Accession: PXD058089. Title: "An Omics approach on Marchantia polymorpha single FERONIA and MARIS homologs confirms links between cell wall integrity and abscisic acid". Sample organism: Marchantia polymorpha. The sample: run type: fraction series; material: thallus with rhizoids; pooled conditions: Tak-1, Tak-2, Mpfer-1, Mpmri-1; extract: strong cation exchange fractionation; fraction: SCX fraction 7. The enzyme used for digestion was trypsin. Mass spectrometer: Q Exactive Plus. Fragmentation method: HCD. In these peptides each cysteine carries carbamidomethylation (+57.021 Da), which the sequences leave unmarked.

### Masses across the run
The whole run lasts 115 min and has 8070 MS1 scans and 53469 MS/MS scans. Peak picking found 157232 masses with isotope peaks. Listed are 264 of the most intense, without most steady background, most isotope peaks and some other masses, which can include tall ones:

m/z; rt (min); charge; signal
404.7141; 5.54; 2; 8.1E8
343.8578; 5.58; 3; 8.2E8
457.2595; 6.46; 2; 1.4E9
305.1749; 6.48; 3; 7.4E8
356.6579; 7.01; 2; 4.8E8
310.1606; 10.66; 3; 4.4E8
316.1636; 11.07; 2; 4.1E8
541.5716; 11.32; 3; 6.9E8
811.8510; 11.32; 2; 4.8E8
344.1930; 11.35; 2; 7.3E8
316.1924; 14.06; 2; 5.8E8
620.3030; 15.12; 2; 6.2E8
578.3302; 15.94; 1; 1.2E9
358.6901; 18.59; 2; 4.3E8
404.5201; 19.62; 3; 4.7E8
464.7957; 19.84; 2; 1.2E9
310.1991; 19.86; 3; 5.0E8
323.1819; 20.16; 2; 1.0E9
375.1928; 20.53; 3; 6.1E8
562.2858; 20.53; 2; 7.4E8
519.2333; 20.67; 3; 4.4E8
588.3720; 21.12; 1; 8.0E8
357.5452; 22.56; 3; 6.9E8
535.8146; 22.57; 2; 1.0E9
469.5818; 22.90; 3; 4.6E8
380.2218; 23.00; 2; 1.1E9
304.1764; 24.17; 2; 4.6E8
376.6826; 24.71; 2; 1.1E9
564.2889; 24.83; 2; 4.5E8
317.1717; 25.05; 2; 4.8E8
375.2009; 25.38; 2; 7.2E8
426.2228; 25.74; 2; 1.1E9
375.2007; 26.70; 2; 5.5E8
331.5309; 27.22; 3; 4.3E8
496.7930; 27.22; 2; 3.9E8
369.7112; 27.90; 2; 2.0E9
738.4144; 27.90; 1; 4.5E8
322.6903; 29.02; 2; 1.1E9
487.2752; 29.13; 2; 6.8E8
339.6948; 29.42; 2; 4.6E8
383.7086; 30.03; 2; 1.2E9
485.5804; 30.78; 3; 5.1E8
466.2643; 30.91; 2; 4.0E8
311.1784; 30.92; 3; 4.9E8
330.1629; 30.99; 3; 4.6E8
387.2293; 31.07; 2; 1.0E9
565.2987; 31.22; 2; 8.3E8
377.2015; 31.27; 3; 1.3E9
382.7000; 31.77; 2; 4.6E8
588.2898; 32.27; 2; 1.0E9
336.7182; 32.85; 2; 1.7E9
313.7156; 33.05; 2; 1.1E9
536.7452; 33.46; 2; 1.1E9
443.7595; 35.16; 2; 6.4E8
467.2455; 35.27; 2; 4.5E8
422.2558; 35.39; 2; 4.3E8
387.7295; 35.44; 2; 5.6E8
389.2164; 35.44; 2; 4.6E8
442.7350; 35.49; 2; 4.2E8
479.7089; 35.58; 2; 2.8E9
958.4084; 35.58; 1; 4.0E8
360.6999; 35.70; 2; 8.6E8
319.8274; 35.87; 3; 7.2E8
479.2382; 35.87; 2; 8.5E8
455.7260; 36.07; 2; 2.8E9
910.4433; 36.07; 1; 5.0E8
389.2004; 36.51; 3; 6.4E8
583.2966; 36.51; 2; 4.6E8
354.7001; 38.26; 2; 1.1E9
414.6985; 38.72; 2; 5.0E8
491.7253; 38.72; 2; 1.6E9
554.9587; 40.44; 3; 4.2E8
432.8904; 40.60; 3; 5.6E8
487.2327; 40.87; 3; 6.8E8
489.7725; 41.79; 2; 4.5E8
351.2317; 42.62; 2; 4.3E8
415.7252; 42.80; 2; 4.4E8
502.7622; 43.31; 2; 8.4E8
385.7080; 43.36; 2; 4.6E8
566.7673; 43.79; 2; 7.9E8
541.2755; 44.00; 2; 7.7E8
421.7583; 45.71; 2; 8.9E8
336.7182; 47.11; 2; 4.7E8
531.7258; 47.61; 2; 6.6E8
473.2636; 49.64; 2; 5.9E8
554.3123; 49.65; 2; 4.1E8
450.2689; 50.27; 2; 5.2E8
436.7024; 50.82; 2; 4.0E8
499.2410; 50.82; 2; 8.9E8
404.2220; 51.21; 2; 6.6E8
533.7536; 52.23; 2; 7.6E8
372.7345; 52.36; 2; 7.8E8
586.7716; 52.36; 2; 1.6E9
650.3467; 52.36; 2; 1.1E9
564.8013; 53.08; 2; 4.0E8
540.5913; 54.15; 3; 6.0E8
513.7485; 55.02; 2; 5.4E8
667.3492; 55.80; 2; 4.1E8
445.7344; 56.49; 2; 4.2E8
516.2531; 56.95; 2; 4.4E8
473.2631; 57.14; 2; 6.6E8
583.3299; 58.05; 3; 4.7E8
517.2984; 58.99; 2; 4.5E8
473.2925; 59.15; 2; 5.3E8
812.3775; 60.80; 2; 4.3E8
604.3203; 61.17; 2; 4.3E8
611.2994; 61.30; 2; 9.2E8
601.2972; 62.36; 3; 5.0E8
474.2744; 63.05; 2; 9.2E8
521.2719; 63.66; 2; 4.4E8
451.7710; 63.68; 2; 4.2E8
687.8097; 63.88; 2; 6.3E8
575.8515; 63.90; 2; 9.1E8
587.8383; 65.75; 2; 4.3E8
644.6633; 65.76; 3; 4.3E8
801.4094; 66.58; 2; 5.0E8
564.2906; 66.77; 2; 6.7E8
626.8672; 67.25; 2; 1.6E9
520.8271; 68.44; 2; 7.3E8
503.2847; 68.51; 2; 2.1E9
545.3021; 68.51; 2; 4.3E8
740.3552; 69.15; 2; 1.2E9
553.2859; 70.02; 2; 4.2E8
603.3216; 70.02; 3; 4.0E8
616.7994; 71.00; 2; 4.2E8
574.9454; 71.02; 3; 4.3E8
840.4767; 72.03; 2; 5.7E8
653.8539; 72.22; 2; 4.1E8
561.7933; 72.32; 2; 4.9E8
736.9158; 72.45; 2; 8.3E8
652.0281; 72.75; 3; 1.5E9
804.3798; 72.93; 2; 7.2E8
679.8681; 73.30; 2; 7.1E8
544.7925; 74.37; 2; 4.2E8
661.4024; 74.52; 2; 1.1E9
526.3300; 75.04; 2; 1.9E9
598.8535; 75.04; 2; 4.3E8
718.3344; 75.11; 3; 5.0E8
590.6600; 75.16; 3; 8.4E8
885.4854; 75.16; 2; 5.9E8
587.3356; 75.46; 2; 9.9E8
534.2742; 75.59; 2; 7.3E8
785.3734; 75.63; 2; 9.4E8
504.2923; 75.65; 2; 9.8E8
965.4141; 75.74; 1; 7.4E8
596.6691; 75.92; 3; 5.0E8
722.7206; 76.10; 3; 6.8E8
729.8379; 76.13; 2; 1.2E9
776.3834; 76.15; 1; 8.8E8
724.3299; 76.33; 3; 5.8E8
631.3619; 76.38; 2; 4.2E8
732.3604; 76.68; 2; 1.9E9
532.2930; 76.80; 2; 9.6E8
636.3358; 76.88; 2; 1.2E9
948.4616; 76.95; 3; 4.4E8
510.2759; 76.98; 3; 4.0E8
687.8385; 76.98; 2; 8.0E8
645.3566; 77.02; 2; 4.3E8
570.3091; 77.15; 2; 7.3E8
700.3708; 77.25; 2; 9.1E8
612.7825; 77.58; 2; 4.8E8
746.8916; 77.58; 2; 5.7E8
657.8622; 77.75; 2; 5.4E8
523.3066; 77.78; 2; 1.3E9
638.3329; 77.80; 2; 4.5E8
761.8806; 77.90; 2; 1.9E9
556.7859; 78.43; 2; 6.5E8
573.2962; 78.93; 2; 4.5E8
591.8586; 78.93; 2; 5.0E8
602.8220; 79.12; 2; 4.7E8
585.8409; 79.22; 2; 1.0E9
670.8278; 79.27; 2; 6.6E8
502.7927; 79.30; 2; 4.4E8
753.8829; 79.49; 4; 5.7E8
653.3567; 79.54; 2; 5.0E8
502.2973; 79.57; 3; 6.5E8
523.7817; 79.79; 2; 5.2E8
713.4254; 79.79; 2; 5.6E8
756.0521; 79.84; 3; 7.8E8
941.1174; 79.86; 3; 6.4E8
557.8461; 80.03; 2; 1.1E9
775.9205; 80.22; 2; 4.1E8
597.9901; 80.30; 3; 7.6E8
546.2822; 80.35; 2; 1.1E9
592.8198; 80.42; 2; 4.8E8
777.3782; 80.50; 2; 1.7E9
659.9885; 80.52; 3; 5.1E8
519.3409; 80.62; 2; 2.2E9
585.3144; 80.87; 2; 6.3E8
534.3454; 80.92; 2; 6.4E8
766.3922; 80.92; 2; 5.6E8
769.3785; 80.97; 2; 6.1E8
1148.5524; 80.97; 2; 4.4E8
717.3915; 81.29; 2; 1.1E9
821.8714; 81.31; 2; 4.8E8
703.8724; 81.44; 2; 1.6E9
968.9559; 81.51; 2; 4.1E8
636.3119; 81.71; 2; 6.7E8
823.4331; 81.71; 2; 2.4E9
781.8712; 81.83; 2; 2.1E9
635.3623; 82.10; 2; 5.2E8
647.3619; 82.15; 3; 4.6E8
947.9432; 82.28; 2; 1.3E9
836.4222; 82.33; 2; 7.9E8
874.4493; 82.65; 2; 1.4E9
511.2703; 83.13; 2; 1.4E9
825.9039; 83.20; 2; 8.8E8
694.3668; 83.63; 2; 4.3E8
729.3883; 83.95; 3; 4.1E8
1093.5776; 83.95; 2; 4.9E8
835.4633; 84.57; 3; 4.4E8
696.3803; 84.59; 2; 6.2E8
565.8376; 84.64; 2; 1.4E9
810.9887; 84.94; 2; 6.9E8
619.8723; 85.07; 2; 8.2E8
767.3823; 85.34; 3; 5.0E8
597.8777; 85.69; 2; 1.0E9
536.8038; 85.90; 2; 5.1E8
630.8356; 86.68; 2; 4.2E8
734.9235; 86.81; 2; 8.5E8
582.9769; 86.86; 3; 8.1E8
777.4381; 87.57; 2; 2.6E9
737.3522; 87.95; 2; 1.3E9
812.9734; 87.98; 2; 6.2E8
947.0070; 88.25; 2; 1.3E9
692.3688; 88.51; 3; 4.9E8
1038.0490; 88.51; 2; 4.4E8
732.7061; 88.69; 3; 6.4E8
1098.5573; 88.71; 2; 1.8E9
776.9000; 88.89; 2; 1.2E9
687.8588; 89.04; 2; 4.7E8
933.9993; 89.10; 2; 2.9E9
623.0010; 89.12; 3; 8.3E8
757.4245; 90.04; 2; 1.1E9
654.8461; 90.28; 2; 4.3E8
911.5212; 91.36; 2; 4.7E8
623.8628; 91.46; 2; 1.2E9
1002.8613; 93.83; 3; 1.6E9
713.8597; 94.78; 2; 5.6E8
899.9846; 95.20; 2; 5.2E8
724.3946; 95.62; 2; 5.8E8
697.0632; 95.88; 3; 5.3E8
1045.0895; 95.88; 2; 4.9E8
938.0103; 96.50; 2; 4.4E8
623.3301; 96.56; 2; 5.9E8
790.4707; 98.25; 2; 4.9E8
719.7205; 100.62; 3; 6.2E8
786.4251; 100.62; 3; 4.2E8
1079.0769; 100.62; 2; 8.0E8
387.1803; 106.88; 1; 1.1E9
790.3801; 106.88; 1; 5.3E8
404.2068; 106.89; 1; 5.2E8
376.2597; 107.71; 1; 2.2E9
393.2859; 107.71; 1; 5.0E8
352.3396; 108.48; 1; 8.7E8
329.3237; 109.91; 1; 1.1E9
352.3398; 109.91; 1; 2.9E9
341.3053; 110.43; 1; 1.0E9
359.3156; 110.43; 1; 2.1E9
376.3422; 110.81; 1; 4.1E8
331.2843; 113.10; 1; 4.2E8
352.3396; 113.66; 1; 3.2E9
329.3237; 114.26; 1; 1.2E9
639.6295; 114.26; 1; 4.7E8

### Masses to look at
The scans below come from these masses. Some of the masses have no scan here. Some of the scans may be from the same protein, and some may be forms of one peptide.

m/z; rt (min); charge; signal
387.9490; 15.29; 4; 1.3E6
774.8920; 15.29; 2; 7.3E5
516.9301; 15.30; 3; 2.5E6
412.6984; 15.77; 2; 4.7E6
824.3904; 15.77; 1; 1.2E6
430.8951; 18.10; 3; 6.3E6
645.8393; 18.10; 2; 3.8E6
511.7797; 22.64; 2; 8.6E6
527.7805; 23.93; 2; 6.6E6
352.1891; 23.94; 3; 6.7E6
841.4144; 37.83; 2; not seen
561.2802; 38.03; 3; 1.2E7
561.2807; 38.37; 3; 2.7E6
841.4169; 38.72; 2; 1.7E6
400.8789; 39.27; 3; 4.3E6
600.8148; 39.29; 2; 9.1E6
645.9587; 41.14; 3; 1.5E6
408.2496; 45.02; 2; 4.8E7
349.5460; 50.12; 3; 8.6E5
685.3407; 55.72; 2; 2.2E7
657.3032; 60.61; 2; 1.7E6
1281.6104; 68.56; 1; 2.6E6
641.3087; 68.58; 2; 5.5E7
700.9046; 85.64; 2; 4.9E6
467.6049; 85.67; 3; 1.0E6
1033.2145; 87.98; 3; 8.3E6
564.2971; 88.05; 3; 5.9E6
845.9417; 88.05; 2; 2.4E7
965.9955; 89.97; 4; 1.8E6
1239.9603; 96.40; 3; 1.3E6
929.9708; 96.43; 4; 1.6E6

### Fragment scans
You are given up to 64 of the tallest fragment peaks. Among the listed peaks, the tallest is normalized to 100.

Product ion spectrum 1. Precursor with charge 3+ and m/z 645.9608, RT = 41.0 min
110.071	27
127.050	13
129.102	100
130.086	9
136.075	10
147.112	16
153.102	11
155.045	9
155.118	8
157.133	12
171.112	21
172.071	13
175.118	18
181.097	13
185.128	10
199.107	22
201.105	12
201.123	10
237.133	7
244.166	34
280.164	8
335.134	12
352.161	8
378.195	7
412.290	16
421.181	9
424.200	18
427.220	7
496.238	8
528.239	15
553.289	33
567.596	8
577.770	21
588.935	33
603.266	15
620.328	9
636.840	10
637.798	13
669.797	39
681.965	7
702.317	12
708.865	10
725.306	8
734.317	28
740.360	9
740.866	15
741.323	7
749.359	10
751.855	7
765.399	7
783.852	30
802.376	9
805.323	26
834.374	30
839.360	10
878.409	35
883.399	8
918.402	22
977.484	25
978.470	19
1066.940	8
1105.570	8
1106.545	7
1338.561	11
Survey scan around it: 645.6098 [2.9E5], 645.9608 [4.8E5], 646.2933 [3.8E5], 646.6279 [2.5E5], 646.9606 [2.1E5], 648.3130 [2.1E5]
Top hit: no peptide assigned
Part of the spectrum fits: ALKVEELEGSSK/2 at m/z 645.35, with y1 147.112, b2 185.128, b4 412.290, y6 620.328, y8 878.409, y9 977.484, y10 1105.570

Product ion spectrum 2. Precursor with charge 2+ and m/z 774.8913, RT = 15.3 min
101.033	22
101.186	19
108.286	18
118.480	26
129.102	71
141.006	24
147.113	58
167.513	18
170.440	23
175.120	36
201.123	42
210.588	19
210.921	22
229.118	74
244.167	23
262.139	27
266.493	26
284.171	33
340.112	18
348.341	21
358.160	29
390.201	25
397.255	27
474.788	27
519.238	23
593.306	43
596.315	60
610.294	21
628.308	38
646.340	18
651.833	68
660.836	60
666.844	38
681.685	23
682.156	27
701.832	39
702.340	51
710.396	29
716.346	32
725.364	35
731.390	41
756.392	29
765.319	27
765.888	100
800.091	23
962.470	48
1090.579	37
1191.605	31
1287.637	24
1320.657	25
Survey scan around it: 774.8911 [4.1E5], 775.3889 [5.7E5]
Top hit: VEETKDSLKEGADK (confident, 99%)
Assigned peaks:
y1-H2O	129.102
y1	147.113
a2	201.123
b2	229.118
y2	262.139
b3	358.160
y4	390.201
y5	519.238
y11^2	596.315
y12-H2O^2	651.833
y12^2	660.836
b13^2	701.832
b6	702.340
y13-H2O^2	716.346
y13^2	725.364
precursor-H2O^2	765.888
y9	962.470
y10	1090.579
y11	1191.605
b12	1287.637
y12	1320.657

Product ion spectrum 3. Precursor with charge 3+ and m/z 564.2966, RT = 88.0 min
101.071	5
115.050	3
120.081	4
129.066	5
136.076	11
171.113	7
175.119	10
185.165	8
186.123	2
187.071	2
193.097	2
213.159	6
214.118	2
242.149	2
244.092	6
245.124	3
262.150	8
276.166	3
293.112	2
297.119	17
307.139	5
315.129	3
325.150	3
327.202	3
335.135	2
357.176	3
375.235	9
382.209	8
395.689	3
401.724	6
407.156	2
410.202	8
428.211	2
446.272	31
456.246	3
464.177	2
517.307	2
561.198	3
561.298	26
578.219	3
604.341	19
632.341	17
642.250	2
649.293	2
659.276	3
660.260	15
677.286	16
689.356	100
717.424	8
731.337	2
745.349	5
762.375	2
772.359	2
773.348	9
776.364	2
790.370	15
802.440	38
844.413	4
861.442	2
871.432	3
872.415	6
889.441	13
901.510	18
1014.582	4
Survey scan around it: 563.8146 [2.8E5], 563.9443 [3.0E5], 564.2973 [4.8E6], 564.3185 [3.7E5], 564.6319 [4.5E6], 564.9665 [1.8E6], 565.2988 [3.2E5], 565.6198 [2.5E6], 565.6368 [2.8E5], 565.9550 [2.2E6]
Top hit: GGGYENVLVIGADALSR (confident, 99%)
Assigned peaks:
internal-GA-CO	101.071
b2	115.050
internal-GA	129.066
imm Y	136.076
internal-IG	171.113
y1	175.119
internal-VL-CO	185.165
internal-NV-CO	186.123
internal-AD	187.071
internal-VL	213.159
internal-NV	214.118
internal-IGA	242.149
internal-EN	244.092
y2-NH3	245.124
y2	262.150
internal-YE	293.112
a4	307.139
internal-GADA	315.129
internal-NVL	327.202
b4	335.135
internal-IGAD	357.176
y3	375.235
y8^2	401.724
internal-YEN	407.156
y4	446.272
internal-ENVL	456.246
b5	464.177
b6-NH3	561.198
y5	561.298
b6	578.219
y6	632.341
a7	649.293
b7-H2O	659.276
b7-NH3	660.260
b7	677.286
y7	689.356
a8	762.375
b8-H2O	772.359
b8-NH3	773.348
b8	790.370
y8	802.440
a9	861.442
b9-H2O	871.432
b9-NH3	872.415
b9	889.441
y9	901.510

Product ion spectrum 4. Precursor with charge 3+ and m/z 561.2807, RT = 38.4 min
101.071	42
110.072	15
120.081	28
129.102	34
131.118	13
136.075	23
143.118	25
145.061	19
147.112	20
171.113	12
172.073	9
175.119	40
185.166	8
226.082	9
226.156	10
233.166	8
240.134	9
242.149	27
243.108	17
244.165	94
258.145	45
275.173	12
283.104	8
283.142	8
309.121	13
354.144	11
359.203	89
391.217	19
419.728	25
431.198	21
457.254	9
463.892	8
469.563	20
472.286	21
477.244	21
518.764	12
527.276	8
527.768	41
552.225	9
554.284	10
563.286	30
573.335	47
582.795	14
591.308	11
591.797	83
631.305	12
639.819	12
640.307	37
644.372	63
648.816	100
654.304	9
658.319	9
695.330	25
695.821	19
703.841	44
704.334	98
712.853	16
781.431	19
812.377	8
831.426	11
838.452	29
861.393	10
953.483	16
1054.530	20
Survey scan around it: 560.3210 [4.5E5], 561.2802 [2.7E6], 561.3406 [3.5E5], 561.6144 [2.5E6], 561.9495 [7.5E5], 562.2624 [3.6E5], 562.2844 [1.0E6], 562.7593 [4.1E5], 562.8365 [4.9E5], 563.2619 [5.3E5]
Top hit: SGLQNGATN[Deamidated]GHATLPSR (confident, 99%)
Assigned peaks:
imm Q	101.071
imm H	110.072
internal-GL-CO	143.118
b2	145.061
internal-GL	171.113
internal-NG	172.073
y1	175.119
b3-H2O	240.134
internal-LQ	242.149
internal-QN	243.108
b3	258.145
y3	359.203
y7^2	391.217
y8^2	419.728
y4	472.286
y9^2	477.244
y10-H2O^2	518.764
y10^2	527.768
y11-H2O^2	554.284
y11^2	563.286
y5	573.335
y12-H2O^2	582.795
y12^2	591.797
y13-H2O^2	639.819
y13-NH3^2	640.307
y6	644.372
y13^2	648.816
y14-H2O^2	703.841
y14-NH3^2	704.334
y14^2	712.853
y7	781.431
y8	838.452
y9	953.483
y10	1054.530

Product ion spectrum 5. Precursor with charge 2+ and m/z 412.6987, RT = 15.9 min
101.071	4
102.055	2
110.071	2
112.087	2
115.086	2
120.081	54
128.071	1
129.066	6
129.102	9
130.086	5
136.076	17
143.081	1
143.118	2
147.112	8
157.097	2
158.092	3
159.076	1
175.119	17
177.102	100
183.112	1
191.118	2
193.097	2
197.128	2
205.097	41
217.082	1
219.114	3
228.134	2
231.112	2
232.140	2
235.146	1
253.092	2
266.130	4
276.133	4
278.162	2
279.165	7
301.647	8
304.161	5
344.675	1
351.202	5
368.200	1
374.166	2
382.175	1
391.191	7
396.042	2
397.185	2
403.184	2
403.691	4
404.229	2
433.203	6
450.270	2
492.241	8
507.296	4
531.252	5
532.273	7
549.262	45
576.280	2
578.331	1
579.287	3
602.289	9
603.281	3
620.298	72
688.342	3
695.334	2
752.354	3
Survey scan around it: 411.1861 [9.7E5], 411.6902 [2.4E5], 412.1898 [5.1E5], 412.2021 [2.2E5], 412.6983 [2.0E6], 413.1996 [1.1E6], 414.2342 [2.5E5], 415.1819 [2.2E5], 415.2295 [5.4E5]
Top hit: GFAGTSER (confident, 99%)
Assigned peaks:
internal-AG-CO	101.071
imm E	102.055
imm R-NH3	112.087
imm F	120.081
internal-AG	129.066
y1-NH3	158.092
internal-GT	159.076
y1	175.119
a2	177.102
internal-FA-CO	191.118
b2	205.097
internal-SE	217.082
internal-FA	219.114
y5-H2O^2	266.130
b3	276.133
y6-H2O^2	301.647
y2	304.161
y3-NH3	374.166
y3	391.191
precursor-H2O^2	403.691
y4	492.241
y5-H2O	531.252
y5	549.262
y6-H2O	602.289
y6	620.298

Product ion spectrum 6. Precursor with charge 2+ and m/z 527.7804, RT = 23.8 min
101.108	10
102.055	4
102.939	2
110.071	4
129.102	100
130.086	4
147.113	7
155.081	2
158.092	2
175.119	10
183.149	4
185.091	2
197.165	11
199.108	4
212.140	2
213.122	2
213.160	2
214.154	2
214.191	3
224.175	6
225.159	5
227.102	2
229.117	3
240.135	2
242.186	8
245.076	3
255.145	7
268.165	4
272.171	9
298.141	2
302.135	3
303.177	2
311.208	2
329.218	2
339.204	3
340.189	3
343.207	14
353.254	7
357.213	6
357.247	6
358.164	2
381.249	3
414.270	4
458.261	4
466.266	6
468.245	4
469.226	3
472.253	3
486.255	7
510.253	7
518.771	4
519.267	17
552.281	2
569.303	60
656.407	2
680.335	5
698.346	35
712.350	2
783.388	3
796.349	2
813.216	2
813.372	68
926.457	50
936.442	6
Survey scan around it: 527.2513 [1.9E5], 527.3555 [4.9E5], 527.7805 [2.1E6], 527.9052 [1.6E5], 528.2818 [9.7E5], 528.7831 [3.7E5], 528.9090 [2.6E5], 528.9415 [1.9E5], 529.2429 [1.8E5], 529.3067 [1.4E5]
Top hit: KLDEPEAPR (confident, 99%)
Assigned peaks:
a1	101.108
imm E	102.055
y1-NH3	158.092
y1	175.119
internal-EP-CO	199.108
a2	214.191
b2-H2O	224.175
b2-NH3	225.159
internal-EP	227.102
internal-LD	229.117
b2	242.186
internal-DE	245.076
y2-NH3	255.145
y2	272.171
internal-PEA	298.141
a3	329.218
b3-H2O	339.204
b3-NH3	340.189
y3	343.207
b3	357.213
a4	458.261
b4-H2O	468.245
b4-NH3	469.226
y4	472.253
b4	486.255
precursor-H2O^2	518.771
precursor-NH3^2	519.267
y5-NH3	552.281
y5	569.303
y6-H2O	680.335
y6	698.346
b6	712.350
b7	783.388
y7-NH3	796.349
y7	813.372
y8	926.457

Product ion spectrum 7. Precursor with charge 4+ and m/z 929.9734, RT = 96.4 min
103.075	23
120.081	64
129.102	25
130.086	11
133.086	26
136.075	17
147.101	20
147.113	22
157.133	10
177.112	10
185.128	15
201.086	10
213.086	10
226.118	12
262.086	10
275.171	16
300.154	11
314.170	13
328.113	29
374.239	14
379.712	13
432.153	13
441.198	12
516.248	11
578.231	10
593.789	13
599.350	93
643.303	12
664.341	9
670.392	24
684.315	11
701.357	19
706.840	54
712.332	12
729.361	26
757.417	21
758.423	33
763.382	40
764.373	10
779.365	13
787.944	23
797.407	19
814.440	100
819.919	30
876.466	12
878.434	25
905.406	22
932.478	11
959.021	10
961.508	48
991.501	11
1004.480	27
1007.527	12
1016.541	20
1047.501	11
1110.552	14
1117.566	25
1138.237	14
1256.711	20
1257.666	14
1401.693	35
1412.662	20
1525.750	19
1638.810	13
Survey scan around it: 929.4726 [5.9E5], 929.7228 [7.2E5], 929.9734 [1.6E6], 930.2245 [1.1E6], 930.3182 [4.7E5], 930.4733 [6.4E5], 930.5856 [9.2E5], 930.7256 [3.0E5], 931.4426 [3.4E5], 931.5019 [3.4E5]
Top hit: ALEMANVKPEDVDLILLCTSTPDDLFGSAPQVQK picked at isotope +2 (confident, 99%)
Assigned peaks:
imm F	120.081
y1-H2O	129.102
y1-NH3	130.086
y1	147.113
a2	157.133
b2	185.128
internal-PD	213.086
internal-PQ	226.118
internal-CT	262.086
y2	275.171
b3	314.170
internal-PDD	328.113
y3	374.239
internal-PEDV	441.198
b5	516.248
y5	599.350
y6	670.392
y13^2	701.357
b13^2	706.840
b7-NH3	712.332
b7	729.361
y7	757.417
y7 M+1	758.423
b14^2	763.382
y8-NH3	797.407
y8	814.440
b15^2	819.919
b16^2	876.466
y9	961.508
y13	1401.693
b13	1412.662
b14	1525.750

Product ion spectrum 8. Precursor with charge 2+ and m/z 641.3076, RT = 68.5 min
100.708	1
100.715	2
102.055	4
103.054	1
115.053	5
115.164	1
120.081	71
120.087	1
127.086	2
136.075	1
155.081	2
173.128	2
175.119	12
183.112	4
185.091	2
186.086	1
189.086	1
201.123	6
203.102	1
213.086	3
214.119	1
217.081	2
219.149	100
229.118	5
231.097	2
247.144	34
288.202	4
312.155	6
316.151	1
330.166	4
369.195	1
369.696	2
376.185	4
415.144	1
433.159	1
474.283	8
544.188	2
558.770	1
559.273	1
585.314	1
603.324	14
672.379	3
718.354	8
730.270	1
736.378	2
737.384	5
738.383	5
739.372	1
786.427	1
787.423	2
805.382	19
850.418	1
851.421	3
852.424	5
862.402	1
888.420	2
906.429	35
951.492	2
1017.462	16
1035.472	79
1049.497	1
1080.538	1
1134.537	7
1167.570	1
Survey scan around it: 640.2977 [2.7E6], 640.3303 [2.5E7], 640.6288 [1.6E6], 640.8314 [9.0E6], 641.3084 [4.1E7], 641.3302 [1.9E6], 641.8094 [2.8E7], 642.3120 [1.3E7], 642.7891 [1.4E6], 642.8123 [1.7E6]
Top hit: FVETSDEWIR (confident, 99%)
Assigned peaks:
imm E	102.055
imm F	120.081
y1	175.119
internal-TS	189.086
internal-VE-CO	201.123
internal-ET-CO	203.102
internal-ET-H2O	213.086
a2	219.149
internal-VE	229.118
internal-ET	231.097
b2	247.144
y2	288.202
internal-VET-H2O	312.155
internal-VET	330.166
b3	376.185
internal-ETSD	433.159
y3	474.283
y9-H2O^2	558.770
y9-H2O^2 M+1	559.273
y4-H2O	585.314
y4	603.324
y5	718.354
y6	805.382
y7-H2O	888.420
y7	906.429
y8-H2O	1017.462
y8	1035.472
y9	1134.537

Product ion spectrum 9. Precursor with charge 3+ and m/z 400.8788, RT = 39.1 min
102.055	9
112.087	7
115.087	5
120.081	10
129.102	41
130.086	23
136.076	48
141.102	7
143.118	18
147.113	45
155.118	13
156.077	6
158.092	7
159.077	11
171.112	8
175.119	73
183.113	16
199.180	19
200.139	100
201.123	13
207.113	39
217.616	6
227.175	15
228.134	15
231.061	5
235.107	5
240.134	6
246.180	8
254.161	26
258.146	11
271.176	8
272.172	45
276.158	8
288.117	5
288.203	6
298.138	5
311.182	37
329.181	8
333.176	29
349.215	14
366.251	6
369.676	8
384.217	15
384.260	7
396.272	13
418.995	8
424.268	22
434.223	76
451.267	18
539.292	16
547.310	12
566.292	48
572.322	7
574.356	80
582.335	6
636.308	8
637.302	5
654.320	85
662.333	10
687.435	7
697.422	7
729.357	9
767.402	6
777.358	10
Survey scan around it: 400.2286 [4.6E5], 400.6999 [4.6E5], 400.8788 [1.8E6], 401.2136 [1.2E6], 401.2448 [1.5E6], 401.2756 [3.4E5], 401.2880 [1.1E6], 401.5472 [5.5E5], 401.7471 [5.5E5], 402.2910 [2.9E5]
Top hit: RPGIDDITGEK (confident, 99%)
Assigned peaks:
imm E	102.055
imm R-NH3	112.087
y1-H2O	129.102
y1-NH3	130.086
y1	147.113
y4^2	217.616
b2	254.161
y2-H2O	258.146
y2	276.158
internal-TGE	288.117
b3	311.182
y3	333.176
a4	396.272
b4	424.268
y4	434.223
b5	539.292
y5	547.310
b6-H2O	636.308
b6	654.320
y6	662.333
b7	767.402
y7	777.358

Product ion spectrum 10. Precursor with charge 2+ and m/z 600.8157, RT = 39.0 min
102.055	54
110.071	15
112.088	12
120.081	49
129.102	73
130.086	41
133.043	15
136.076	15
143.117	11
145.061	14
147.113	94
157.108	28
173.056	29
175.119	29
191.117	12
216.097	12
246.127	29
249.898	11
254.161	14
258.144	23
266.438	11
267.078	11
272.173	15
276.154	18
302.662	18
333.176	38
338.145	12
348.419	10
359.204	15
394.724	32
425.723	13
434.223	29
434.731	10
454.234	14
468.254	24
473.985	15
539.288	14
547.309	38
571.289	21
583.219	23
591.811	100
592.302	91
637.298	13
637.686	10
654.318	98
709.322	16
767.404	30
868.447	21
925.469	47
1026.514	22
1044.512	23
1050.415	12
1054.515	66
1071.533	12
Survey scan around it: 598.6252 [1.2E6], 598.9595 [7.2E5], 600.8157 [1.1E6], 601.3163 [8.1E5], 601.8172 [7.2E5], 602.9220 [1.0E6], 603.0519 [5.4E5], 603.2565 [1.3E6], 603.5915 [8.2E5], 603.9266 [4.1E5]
Same neutral mass as scan 9, in a different charge state and at about the same time. The peaks in common include scan 9's b5, b6, b7, y1, y2, y3, y4 and y5.
Top hit: RPGIDDITGEK (confident, 99%)
Assigned peaks:
imm E	102.055
imm R-NH3	112.088
y1-H2O	129.102
y1-NH3	130.086
y1	147.113
b2	254.161
y2-H2O	258.144
y2	276.154
y3	333.176
b8-H2O^2	425.723
y4	434.223
b8^2	434.731
b9-H2O^2	454.234
b5	539.288
y5	547.309
precursor-H2O^2	591.811
precursor-NH3^2	592.302
b6-NH3	637.298
b6	654.318
b7	767.404
b8	868.447
b9	925.469
y10-H2O	1026.514
y10	1044.512
b10	1054.515

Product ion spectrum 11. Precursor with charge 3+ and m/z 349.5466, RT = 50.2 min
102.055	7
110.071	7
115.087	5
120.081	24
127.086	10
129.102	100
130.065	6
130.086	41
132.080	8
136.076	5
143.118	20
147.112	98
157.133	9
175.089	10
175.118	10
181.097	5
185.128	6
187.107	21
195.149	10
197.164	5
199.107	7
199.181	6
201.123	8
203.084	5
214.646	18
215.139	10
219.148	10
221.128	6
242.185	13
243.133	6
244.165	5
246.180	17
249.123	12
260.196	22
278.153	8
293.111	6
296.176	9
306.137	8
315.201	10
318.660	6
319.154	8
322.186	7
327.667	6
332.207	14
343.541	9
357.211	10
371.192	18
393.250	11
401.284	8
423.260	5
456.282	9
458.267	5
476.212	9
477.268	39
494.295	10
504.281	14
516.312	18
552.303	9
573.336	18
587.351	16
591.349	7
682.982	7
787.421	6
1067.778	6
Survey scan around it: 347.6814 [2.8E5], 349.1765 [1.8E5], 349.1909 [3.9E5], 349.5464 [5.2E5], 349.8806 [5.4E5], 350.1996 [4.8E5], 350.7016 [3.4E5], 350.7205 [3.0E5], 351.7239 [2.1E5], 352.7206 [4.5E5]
Top hit: LKDVPTFVK (confident, 99%)
Assigned peaks:
imm F	120.081
y1-H2O	129.102
y1-NH3	130.086
y1	147.112
b2	242.185
y2	246.180
y5^2	296.176
precursor-H2O^3	343.541
b3	357.211
y3	393.250
b4	456.282
y8-H2O^2	458.267
y4-NH3	477.268
y4	494.295
y5-H2O	573.336
y5	591.349
y7-H2O	787.421

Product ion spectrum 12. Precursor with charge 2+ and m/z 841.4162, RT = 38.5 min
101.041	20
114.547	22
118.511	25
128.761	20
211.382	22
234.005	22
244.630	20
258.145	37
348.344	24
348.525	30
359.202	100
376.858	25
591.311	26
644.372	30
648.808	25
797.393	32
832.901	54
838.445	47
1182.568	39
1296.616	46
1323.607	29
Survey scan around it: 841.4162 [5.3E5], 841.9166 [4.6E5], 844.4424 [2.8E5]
Same neutral mass as scan 4, at another charge and at about the same time. Recurring here: that scan's b3, y3, y6, y8 and y13^2.
Top hit: SGLQNGATN[Deamidated]GHATLPSR (probable, 85%)
Assigned peaks:
b3	258.145
y3	359.202
y6	644.372
y13^2	648.808
precursor-NH3^2	832.901
y8	838.445
y12	1182.568
y13	1296.616
b14	1323.607

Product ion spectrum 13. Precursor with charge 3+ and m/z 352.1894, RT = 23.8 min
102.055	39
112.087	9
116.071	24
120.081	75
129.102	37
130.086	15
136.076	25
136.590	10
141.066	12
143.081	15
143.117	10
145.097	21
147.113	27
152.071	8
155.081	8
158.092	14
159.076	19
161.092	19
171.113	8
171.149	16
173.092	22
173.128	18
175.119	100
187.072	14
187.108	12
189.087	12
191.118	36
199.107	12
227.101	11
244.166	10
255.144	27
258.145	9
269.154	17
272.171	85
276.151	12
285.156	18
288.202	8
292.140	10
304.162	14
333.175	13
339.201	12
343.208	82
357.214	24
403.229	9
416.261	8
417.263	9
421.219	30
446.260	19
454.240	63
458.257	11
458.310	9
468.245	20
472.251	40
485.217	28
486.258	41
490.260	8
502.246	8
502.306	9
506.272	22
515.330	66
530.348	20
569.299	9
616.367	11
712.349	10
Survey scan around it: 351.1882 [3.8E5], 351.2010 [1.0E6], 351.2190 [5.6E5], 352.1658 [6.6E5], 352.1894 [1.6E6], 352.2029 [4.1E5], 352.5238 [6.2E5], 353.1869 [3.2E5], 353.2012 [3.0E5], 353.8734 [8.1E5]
Same neutral mass as scan 6, in a different charge state and at about the same time. Shared peaks include scan 6's b3, b4, b6, y1, y2, y3, y4 and y5.
Top hit: KLDEPEAPR (confident, 99%)
Assigned peaks:
imm E	102.055
imm R-NH3	112.087
y2^2	136.590
y1-NH3	158.092
y1	175.119
y2-NH3	255.144
y2	272.171
y5-H2O^2	276.151
y5^2	285.156
b3-H2O	339.201
y3	343.208
b3	357.214
y4-H2O	454.240
a4	458.257
b4-H2O	468.245
y4	472.251
b4	486.258
y5	569.299
b6	712.349

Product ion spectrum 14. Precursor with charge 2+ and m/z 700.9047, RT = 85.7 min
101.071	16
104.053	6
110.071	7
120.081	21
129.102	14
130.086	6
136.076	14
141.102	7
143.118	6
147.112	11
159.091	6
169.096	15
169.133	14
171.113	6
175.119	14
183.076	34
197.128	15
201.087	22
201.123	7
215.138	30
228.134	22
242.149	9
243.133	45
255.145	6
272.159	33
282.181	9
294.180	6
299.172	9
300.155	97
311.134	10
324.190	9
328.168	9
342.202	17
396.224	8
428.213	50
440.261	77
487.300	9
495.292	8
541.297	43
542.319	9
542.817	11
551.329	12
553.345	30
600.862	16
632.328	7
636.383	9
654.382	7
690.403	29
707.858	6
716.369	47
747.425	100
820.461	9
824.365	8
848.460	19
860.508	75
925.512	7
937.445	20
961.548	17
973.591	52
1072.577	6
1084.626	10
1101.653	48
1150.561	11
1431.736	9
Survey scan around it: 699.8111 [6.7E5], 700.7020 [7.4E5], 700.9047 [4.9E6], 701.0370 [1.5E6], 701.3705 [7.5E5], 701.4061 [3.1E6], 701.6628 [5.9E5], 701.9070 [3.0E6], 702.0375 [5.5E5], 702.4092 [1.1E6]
Top hit: [Acetyl]-SAVQLLGHLPAPR (confident, 99%)
Assigned peaks:
imm Q	101.071
imm H	110.071
internal-PA-CO	141.102
internal-AV-CO	143.118
internal-PA	169.096
internal-AV	171.113
y1	175.119
b2-H2O	183.076
b2	201.087
internal-VQ	228.134
internal-QL	242.149
y2-NH3	255.145
a3	272.159
internal-LPA	282.181
internal-AVQ	299.172
b3	300.155
b4	428.213
y4	440.261
y9^2	487.300
b5	541.297
y10-NH3^2	542.817
y10^2	551.329
y5	553.345
y11^2	600.862
y12^2	636.383
b6	654.382
y6	690.403
y7	747.425
a8	820.461
b8	848.460
y8	860.508
b9	961.548
y9	973.591
y10-NH3	1084.626
y10	1101.653

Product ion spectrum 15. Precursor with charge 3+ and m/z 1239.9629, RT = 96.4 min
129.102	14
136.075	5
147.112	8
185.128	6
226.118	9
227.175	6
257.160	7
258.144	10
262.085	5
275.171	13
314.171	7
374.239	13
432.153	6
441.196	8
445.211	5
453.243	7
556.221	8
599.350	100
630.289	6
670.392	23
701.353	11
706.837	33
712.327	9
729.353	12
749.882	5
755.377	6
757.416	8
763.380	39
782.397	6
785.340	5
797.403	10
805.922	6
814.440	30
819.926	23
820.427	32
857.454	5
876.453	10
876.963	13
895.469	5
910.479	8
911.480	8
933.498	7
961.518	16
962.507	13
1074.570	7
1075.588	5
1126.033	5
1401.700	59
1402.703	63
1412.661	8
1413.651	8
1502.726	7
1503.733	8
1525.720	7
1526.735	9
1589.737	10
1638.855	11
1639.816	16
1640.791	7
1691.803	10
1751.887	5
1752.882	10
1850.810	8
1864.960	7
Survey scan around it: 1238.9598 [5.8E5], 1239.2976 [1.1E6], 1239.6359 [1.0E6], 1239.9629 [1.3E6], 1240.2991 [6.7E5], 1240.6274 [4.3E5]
Top hit: ALEMANVKPEDVDLILLCTSTPDDLFGSAPQVQK picked at isotope +3 (confident, 99%)
Assigned peaks:
y1-H2O	129.102
y1	147.112
b2	185.128
internal-PQ	226.118
internal-LI	227.175
y2-H2O	257.160
y2-NH3	258.144
internal-CT	262.085
y2	275.171
b3	314.171
y3	374.239
internal-PEDV	441.196
b4	445.211
internal-PQVQ	453.243
internal-PEDVD	556.221
y5	599.350
b6	630.289
y6	670.392
y13^2	701.353
b13^2	706.837
b7-NH3	712.327
b7	729.353
y7	757.416
b14^2	763.380
y8	814.440
b15^2	819.926
b15^2 M+1	820.427
b8	857.454
y9	961.518
y13	1401.700
y13 M+1	1402.703
b13	1412.661
b15	1638.855

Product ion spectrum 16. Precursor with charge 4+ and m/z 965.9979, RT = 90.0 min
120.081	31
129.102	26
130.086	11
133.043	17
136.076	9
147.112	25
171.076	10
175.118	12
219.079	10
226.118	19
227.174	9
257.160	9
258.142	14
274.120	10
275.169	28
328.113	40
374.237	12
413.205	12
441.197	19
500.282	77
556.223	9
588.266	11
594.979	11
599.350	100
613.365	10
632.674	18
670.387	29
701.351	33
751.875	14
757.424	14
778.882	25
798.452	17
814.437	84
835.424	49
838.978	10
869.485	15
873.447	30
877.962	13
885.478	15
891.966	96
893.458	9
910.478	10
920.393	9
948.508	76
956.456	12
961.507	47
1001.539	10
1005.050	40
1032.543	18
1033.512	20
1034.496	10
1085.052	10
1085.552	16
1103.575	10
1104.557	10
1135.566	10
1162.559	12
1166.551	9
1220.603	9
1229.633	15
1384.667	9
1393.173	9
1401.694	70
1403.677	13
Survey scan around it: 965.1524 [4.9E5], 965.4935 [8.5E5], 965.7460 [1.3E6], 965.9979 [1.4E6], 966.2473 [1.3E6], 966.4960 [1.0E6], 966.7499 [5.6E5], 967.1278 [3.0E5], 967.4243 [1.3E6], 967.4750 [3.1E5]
Top hit: KALEM[Oxidation]ANVKPEDVDLILLCTSTPDDLFGSAPQVQK picked at isotope +2 (confident, 99%)
Assigned peaks:
imm F	120.081
y1-H2O	129.102
y1-NH3	130.086
imm C(cam)	133.043
y1	147.112
internal-M[Oxidation]A	219.079
internal-PQ	226.118
internal-LI	227.174
y2-H2O	257.160
y2-NH3	258.142
internal-LC	274.120
y2	275.169
internal-PDD	328.113
y3	374.237
internal-PEDV	441.197
internal-PEDVD	556.223
internal-PDDLF	588.266
b16^3	594.979
y5	599.350
b17^3	632.674
y6	670.387
y13^2	701.351
y14^2	751.875
y7	757.424
b14^2	778.882
y8	814.437
b15^2	835.424
b8	873.447
b16^2	891.966
b17^2	948.508
y9	961.507
b9	1001.539
b18^2	1005.050
y33^3	1220.603
b22^2	1229.633
y13-NH3	1384.667
b25^2	1393.173
y13	1401.694

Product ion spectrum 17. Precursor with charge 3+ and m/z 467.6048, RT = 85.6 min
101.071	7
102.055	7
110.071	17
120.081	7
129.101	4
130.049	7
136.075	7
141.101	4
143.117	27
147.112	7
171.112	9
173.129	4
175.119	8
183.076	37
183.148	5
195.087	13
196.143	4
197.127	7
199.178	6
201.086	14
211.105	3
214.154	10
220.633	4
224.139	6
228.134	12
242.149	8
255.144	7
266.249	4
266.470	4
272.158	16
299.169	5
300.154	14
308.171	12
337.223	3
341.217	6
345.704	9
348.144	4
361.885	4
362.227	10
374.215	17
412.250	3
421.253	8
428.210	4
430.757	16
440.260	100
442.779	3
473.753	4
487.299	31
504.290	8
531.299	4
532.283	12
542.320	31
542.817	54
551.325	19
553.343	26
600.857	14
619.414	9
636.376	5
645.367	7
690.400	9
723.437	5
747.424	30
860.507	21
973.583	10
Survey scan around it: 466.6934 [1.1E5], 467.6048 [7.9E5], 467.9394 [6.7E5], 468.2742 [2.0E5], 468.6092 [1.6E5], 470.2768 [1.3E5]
Same neutral mass as scan 14, in a different charge state and at about the same time. Shared peaks include that scan's y6, y7, y8, y9, y9^2, y10^2, y11^2 and y12^2.
Top hit: [Acetyl]-SAVQLLGHLPAPR (confident, 99%)
Assigned peaks:
imm Q	101.071
a1	102.055
imm H	110.071
b1	130.049
internal-AV-CO	143.117
internal-AV	171.112
y1	175.119
b2-H2O	183.076
internal-GH	195.087
b2	201.086
internal-QL-CO	214.154
y4^2	220.633
internal-VQ	228.134
internal-QL	242.149
y2-NH3	255.144
a3	272.158
internal-AVQ	299.169
b3	300.154
internal-LGH	308.171
internal-VQL	341.217
y6^2	345.704
y7^2	374.215
internal-AVQL	412.250
internal-LLGH	421.253
b4	428.210
y8^2	430.757
y4	440.260
y9^2	487.299
y10-NH3^2	542.817
y10^2	551.325
y5	553.343
y11^2	600.857
y12^2	636.376
y6	690.400
y7	747.424
y8	860.507
y9	973.583

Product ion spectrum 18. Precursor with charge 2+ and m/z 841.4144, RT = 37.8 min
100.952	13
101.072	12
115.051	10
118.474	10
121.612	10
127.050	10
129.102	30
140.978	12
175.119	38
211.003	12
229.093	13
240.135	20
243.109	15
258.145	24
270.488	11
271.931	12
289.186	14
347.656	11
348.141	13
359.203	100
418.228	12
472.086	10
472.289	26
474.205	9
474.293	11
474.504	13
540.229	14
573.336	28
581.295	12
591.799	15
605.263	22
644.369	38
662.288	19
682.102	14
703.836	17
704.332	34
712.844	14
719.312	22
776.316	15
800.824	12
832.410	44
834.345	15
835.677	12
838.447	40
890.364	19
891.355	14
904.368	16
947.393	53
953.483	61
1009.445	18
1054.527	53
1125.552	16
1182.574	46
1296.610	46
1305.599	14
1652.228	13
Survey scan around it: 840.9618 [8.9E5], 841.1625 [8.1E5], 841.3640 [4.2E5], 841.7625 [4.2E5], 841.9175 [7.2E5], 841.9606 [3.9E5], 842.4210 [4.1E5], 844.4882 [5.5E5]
Same precursor as scan 12. Shared peaks include scan 12's b3, y3, y6, y8, y12 and y13.
Top hit: SGLQNGATN[Deamidated]GHATLPSR (confident, 99%)
Assigned peaks:
imm Q	101.072
b2-H2O	127.050
y1	175.119
b3-H2O	240.135
internal-QN	243.109
b3	258.145
y3	359.203
y4	472.289
y5	573.336
y12^2	591.799
y6	644.369
y14-H2O^2	703.836
y14-NH3^2	704.332
y14^2	712.844
precursor-H2O^2	832.410
y8	838.447
y9	953.483
y10	1054.527
y11	1125.552
y12	1182.574
y13	1296.610
b14-H2O	1305.599

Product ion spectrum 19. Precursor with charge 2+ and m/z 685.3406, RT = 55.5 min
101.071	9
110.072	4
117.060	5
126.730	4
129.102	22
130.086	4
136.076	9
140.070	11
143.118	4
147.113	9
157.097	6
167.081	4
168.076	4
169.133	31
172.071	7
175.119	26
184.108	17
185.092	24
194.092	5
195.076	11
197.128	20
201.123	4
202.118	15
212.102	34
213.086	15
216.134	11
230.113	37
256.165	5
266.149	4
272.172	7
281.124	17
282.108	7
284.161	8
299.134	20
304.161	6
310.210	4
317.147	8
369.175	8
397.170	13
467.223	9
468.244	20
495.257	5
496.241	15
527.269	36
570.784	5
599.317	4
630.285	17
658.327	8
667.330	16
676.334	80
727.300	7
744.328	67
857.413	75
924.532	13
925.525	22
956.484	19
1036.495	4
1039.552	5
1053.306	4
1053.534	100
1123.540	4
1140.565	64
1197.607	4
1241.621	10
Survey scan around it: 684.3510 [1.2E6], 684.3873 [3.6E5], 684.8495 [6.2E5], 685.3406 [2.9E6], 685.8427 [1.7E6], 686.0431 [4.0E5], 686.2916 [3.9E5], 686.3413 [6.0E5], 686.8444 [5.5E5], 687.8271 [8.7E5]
Top hit: QTSPVINYYER (confident, 99%)
Assigned peaks:
a1	101.071
imm Y	136.076
internal-SP-CO	157.097
internal-SP-H2O	167.081
internal-PV-CO	169.133
y1	175.119
internal-SP	185.092
internal-PV	197.128
a2	202.118
b2-H2O	212.102
b2-NH3	213.086
b2	230.113
internal-SPV-H2O	266.149
internal-SPV	284.161
b3-H2O	299.134
y2	304.161
internal-PVI	310.210
b3	317.147
b4-NH3	397.170
y3	467.223
b5-H2O	495.257
b5-NH3	496.241
y8^2	527.269
y9^2	570.784
y4	630.285
precursor-H2O^2	676.334
y5-NH3	727.300
y5	744.328
y6	857.413
y7	956.484
y8-NH3	1036.495
y8	1053.534
y9-NH3	1123.540
y9	1140.565
y10	1241.621

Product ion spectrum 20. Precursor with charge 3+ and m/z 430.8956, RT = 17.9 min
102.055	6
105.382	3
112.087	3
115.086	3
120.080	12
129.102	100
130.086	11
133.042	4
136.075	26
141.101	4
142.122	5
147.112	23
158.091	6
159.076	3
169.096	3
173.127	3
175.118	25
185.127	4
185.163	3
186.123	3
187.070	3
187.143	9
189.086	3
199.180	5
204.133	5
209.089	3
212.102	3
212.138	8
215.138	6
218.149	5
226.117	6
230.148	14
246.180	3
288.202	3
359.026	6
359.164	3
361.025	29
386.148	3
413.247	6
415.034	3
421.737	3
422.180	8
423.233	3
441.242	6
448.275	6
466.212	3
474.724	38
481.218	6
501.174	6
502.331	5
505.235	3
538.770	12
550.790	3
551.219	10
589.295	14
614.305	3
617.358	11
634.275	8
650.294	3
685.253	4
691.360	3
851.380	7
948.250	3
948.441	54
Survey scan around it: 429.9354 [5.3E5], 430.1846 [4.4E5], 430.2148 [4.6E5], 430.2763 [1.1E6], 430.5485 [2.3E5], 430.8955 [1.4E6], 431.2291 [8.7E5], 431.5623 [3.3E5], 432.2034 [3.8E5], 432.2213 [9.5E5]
Top hit: ITKPCQDTTVK (confident, 99%)
Assigned peaks:
y1-H2O	129.102
y1-NH3	130.086
imm C(cam)	133.042
y1	147.112
a2	187.143
b2	215.138
y2	246.180
internal-PCQ	386.148
y4	448.275
y8-NH3^2	466.212
y8^2	474.724
internal-PCQD	501.174
y9^2	538.770
y10^2	589.295
y6	691.360
y8	948.441

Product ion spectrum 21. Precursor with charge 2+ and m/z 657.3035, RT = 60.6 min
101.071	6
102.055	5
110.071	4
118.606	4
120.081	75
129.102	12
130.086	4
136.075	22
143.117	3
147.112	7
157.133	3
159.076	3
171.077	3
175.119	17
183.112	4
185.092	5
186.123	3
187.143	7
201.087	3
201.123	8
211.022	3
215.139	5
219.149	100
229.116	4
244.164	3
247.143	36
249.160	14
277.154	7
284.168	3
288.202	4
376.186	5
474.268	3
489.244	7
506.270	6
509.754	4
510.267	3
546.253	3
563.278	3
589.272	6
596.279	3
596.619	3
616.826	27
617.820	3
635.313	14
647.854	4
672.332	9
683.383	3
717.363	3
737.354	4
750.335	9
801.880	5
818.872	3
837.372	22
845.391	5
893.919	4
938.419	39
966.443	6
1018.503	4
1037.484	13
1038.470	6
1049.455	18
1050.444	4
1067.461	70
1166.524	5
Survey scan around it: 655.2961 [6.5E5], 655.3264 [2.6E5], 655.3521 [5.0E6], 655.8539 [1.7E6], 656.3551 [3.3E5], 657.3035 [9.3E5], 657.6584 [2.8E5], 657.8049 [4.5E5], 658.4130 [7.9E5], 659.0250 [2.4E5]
Relative to scan 8, this peptide measures about 31.99 Da heavier. Shared peaks include scan 8's b2, b3, y1 and y2. Moved by the same mass: that scan's y3 to 506.270, y4 to 635.313, y5 to 750.335, y6 to 837.372, y7 to 938.419.
Top hit: FVETSDEW[Dioxidation]IR (probable, 90%)
Assigned peaks:
imm E	102.055
imm F	120.081
y1	175.119
internal-VE-CO	201.123
a2	219.149
internal-VE	229.116
b2	247.143
y2	288.202
b3	376.186
y3-NH3	489.244
y3	506.270
b5-H2O	546.253
y4	635.313
y5	750.335
y6	837.372
y7	938.419
y8-H2O	1049.455
y8-NH3	1050.444
y8	1067.461
y9	1166.524

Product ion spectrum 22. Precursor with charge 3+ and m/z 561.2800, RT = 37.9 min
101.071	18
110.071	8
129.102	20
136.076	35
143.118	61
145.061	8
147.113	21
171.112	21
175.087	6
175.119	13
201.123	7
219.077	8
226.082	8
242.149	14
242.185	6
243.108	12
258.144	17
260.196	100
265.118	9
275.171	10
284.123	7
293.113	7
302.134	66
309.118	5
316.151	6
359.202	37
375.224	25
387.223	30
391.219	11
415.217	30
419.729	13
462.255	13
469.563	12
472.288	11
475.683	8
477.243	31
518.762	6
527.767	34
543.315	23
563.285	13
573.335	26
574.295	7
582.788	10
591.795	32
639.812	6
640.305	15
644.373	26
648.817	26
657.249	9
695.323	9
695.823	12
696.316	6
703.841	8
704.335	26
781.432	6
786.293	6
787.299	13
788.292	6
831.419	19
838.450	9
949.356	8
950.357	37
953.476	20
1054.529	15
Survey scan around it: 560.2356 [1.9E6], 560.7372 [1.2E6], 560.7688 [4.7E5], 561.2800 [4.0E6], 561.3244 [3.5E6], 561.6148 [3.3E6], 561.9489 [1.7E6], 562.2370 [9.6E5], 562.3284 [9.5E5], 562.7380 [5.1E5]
The same neutral mass as scan 12, at another charge. Recurring here: scan 12's b3, y3, y6, y8 and y13^2.
Top hit: SGLQNGATN[Deamidated]GHATLPSR (confident, 99%)
Assigned peaks:
imm Q	101.071
imm H	110.071
b2	145.061
y1	175.119
internal-NGA	243.108
b3	258.144
y3	359.202
y7^2	391.219
y8^2	419.729
y4	472.288
y9^2	477.243
y10-H2O^2	518.762
y10^2	527.767
y11^2	563.285
y5	573.335
y12-H2O^2	582.788
y12^2	591.795
y13-H2O^2	639.812
y13-NH3^2	640.305
y6	644.373
y13^2	648.817
y14-H2O^2	703.841
y14-NH3^2	704.335
y7	781.432
y8	838.450
y9	953.476
y10	1054.529

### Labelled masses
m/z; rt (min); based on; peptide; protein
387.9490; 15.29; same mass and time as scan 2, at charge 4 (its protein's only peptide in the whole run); VEETKDSLKEGADK; Uncharacterized protein (A0A176W525) (rests on one peptide)
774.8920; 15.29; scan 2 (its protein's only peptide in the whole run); VEETKDSLKEGADK; Uncharacterized protein (A0A176W525) (rests on one peptide)
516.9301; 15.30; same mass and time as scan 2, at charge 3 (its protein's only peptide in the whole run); VEETKDSLKEGADK; Uncharacterized protein (A0A176W525) (rests on one peptide)
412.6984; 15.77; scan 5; GFAGTSER; SKI-interacting protein SKIP SNW domain-containing protein (A0A176WQM2)
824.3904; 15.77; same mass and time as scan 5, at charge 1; GFAGTSER; SKI-interacting protein SKIP SNW domain-containing protein (A0A176WQM2)
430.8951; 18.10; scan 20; ITKPCQDTTVK; Expp1 protein (A0A176VWZ5)
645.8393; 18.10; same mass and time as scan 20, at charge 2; ITKPCQDTTVK; Expp1 protein (A0A176VWZ5)
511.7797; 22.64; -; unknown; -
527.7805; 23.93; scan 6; KLDEPEAPR; SKI-interacting protein SKIP SNW domain-containing protein (A0A176WQM2)
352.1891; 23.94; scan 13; KLDEPEAPR; SKI-interacting protein SKIP SNW domain-containing protein (A0A176WQM2)
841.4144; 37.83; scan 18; SGLQNGATN[Deamidated]GHATLPSR; beta-ketoacyl-[acyl-carrier-protein] synthase III (A0A2R6X2S2)
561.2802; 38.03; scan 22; SGLQNGATN[Deamidated]GHATLPSR; beta-ketoacyl-[acyl-carrier-protein] synthase III (A0A2R6X2S2)
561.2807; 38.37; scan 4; SGLQNGATN[Deamidated]GHATLPSR; beta-ketoacyl-[acyl-carrier-protein] synthase III (A0A2R6X2S2)
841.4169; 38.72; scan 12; SGLQNGATN[Deamidated]GHATLPSR; beta-ketoacyl-[acyl-carrier-protein] synthase III (A0A2R6X2S2)
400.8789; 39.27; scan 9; RPGIDDITGEK; adenylate kinase (A0A176VLT9)
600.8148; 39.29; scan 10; RPGIDDITGEK; adenylate kinase (A0A176VLT9)
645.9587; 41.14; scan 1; unknown; -
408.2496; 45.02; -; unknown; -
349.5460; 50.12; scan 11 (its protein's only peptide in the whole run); LKDVPTFVK; Uncharacterized protein (A0A176W8M0) (rests on one peptide)
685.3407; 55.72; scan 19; QTSPVINYYER; adenylate kinase (A0A176VLT9)
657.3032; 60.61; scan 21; FVETSDEW[Dioxidation]IR; beta-ketoacyl-[acyl-carrier-protein] synthase III (A0A2R6X2S2)
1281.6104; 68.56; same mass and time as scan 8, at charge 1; FVETSDEWIR; beta-ketoacyl-[acyl-carrier-protein] synthase III (A0A2R6X2S2)
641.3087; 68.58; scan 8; FVETSDEWIR; beta-ketoacyl-[acyl-carrier-protein] synthase III (A0A2R6X2S2)
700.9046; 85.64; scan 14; [Acetyl]-SAVQLLGHLPAPR; SKI-interacting protein SKIP SNW domain-containing protein (A0A176WQM2)
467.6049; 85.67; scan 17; [Acetyl]-SAVQLLGHLPAPR; SKI-interacting protein SKIP SNW domain-containing protein (A0A176WQM2)
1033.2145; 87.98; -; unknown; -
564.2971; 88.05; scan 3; GGGYENVLVIGADALSR; beta-ketoacyl-[acyl-carrier-protein] synthase III (A0A2R6X2S2)
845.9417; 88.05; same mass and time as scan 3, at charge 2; GGGYENVLVIGADALSR; beta-ketoacyl-[acyl-carrier-protein] synthase III (A0A2R6X2S2)
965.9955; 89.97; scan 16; KALEM[Oxidation]ANVKPEDVDLILLCTSTPDDLFGSAPQVQK picked at isotope +2; beta-ketoacyl-[acyl-carrier-protein] synthase III (A0A2R6X2S2)
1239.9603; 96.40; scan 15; ALEMANVKPEDVDLILLCTSTPDDLFGSAPQVQK picked at isotope +3; beta-ketoacyl-[acyl-carrier-protein] synthase III (A0A2R6X2S2)
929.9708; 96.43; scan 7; ALEMANVKPEDVDLILLCTSTPDDLFGSAPQVQK picked at isotope +2; beta-ketoacyl-[acyl-carrier-protein] synthase III (A0A2R6X2S2)

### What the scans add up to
- Scans 3, 4, 7, 8, 12, 15, 16, 18, 21 and 22: 5 peptides of beta-ketoacyl-[acyl-carrier-protein] synthase III (MARPO_0040s0081, A0A2R6X2S2). These scans cover residues 107-116, 143-177, 209-225 and 283-299 of its 418 residues.
- Scans 5, 6, 13, 14 and 17: 3 peptides of SKI-interacting protein SKIP SNW domain-containing protein (AXG93_2587s1430, A0A176WQM2). These scans cover residues 2-14, 364-372 and 522-529 of its 611 residues.
- Scans 9, 10 and 19: 2 peptides of adenylate kinase (AXG93_154s1900, A0A176VLT9). These scans cover residues 175-185 and 207-217 of its 262 residues.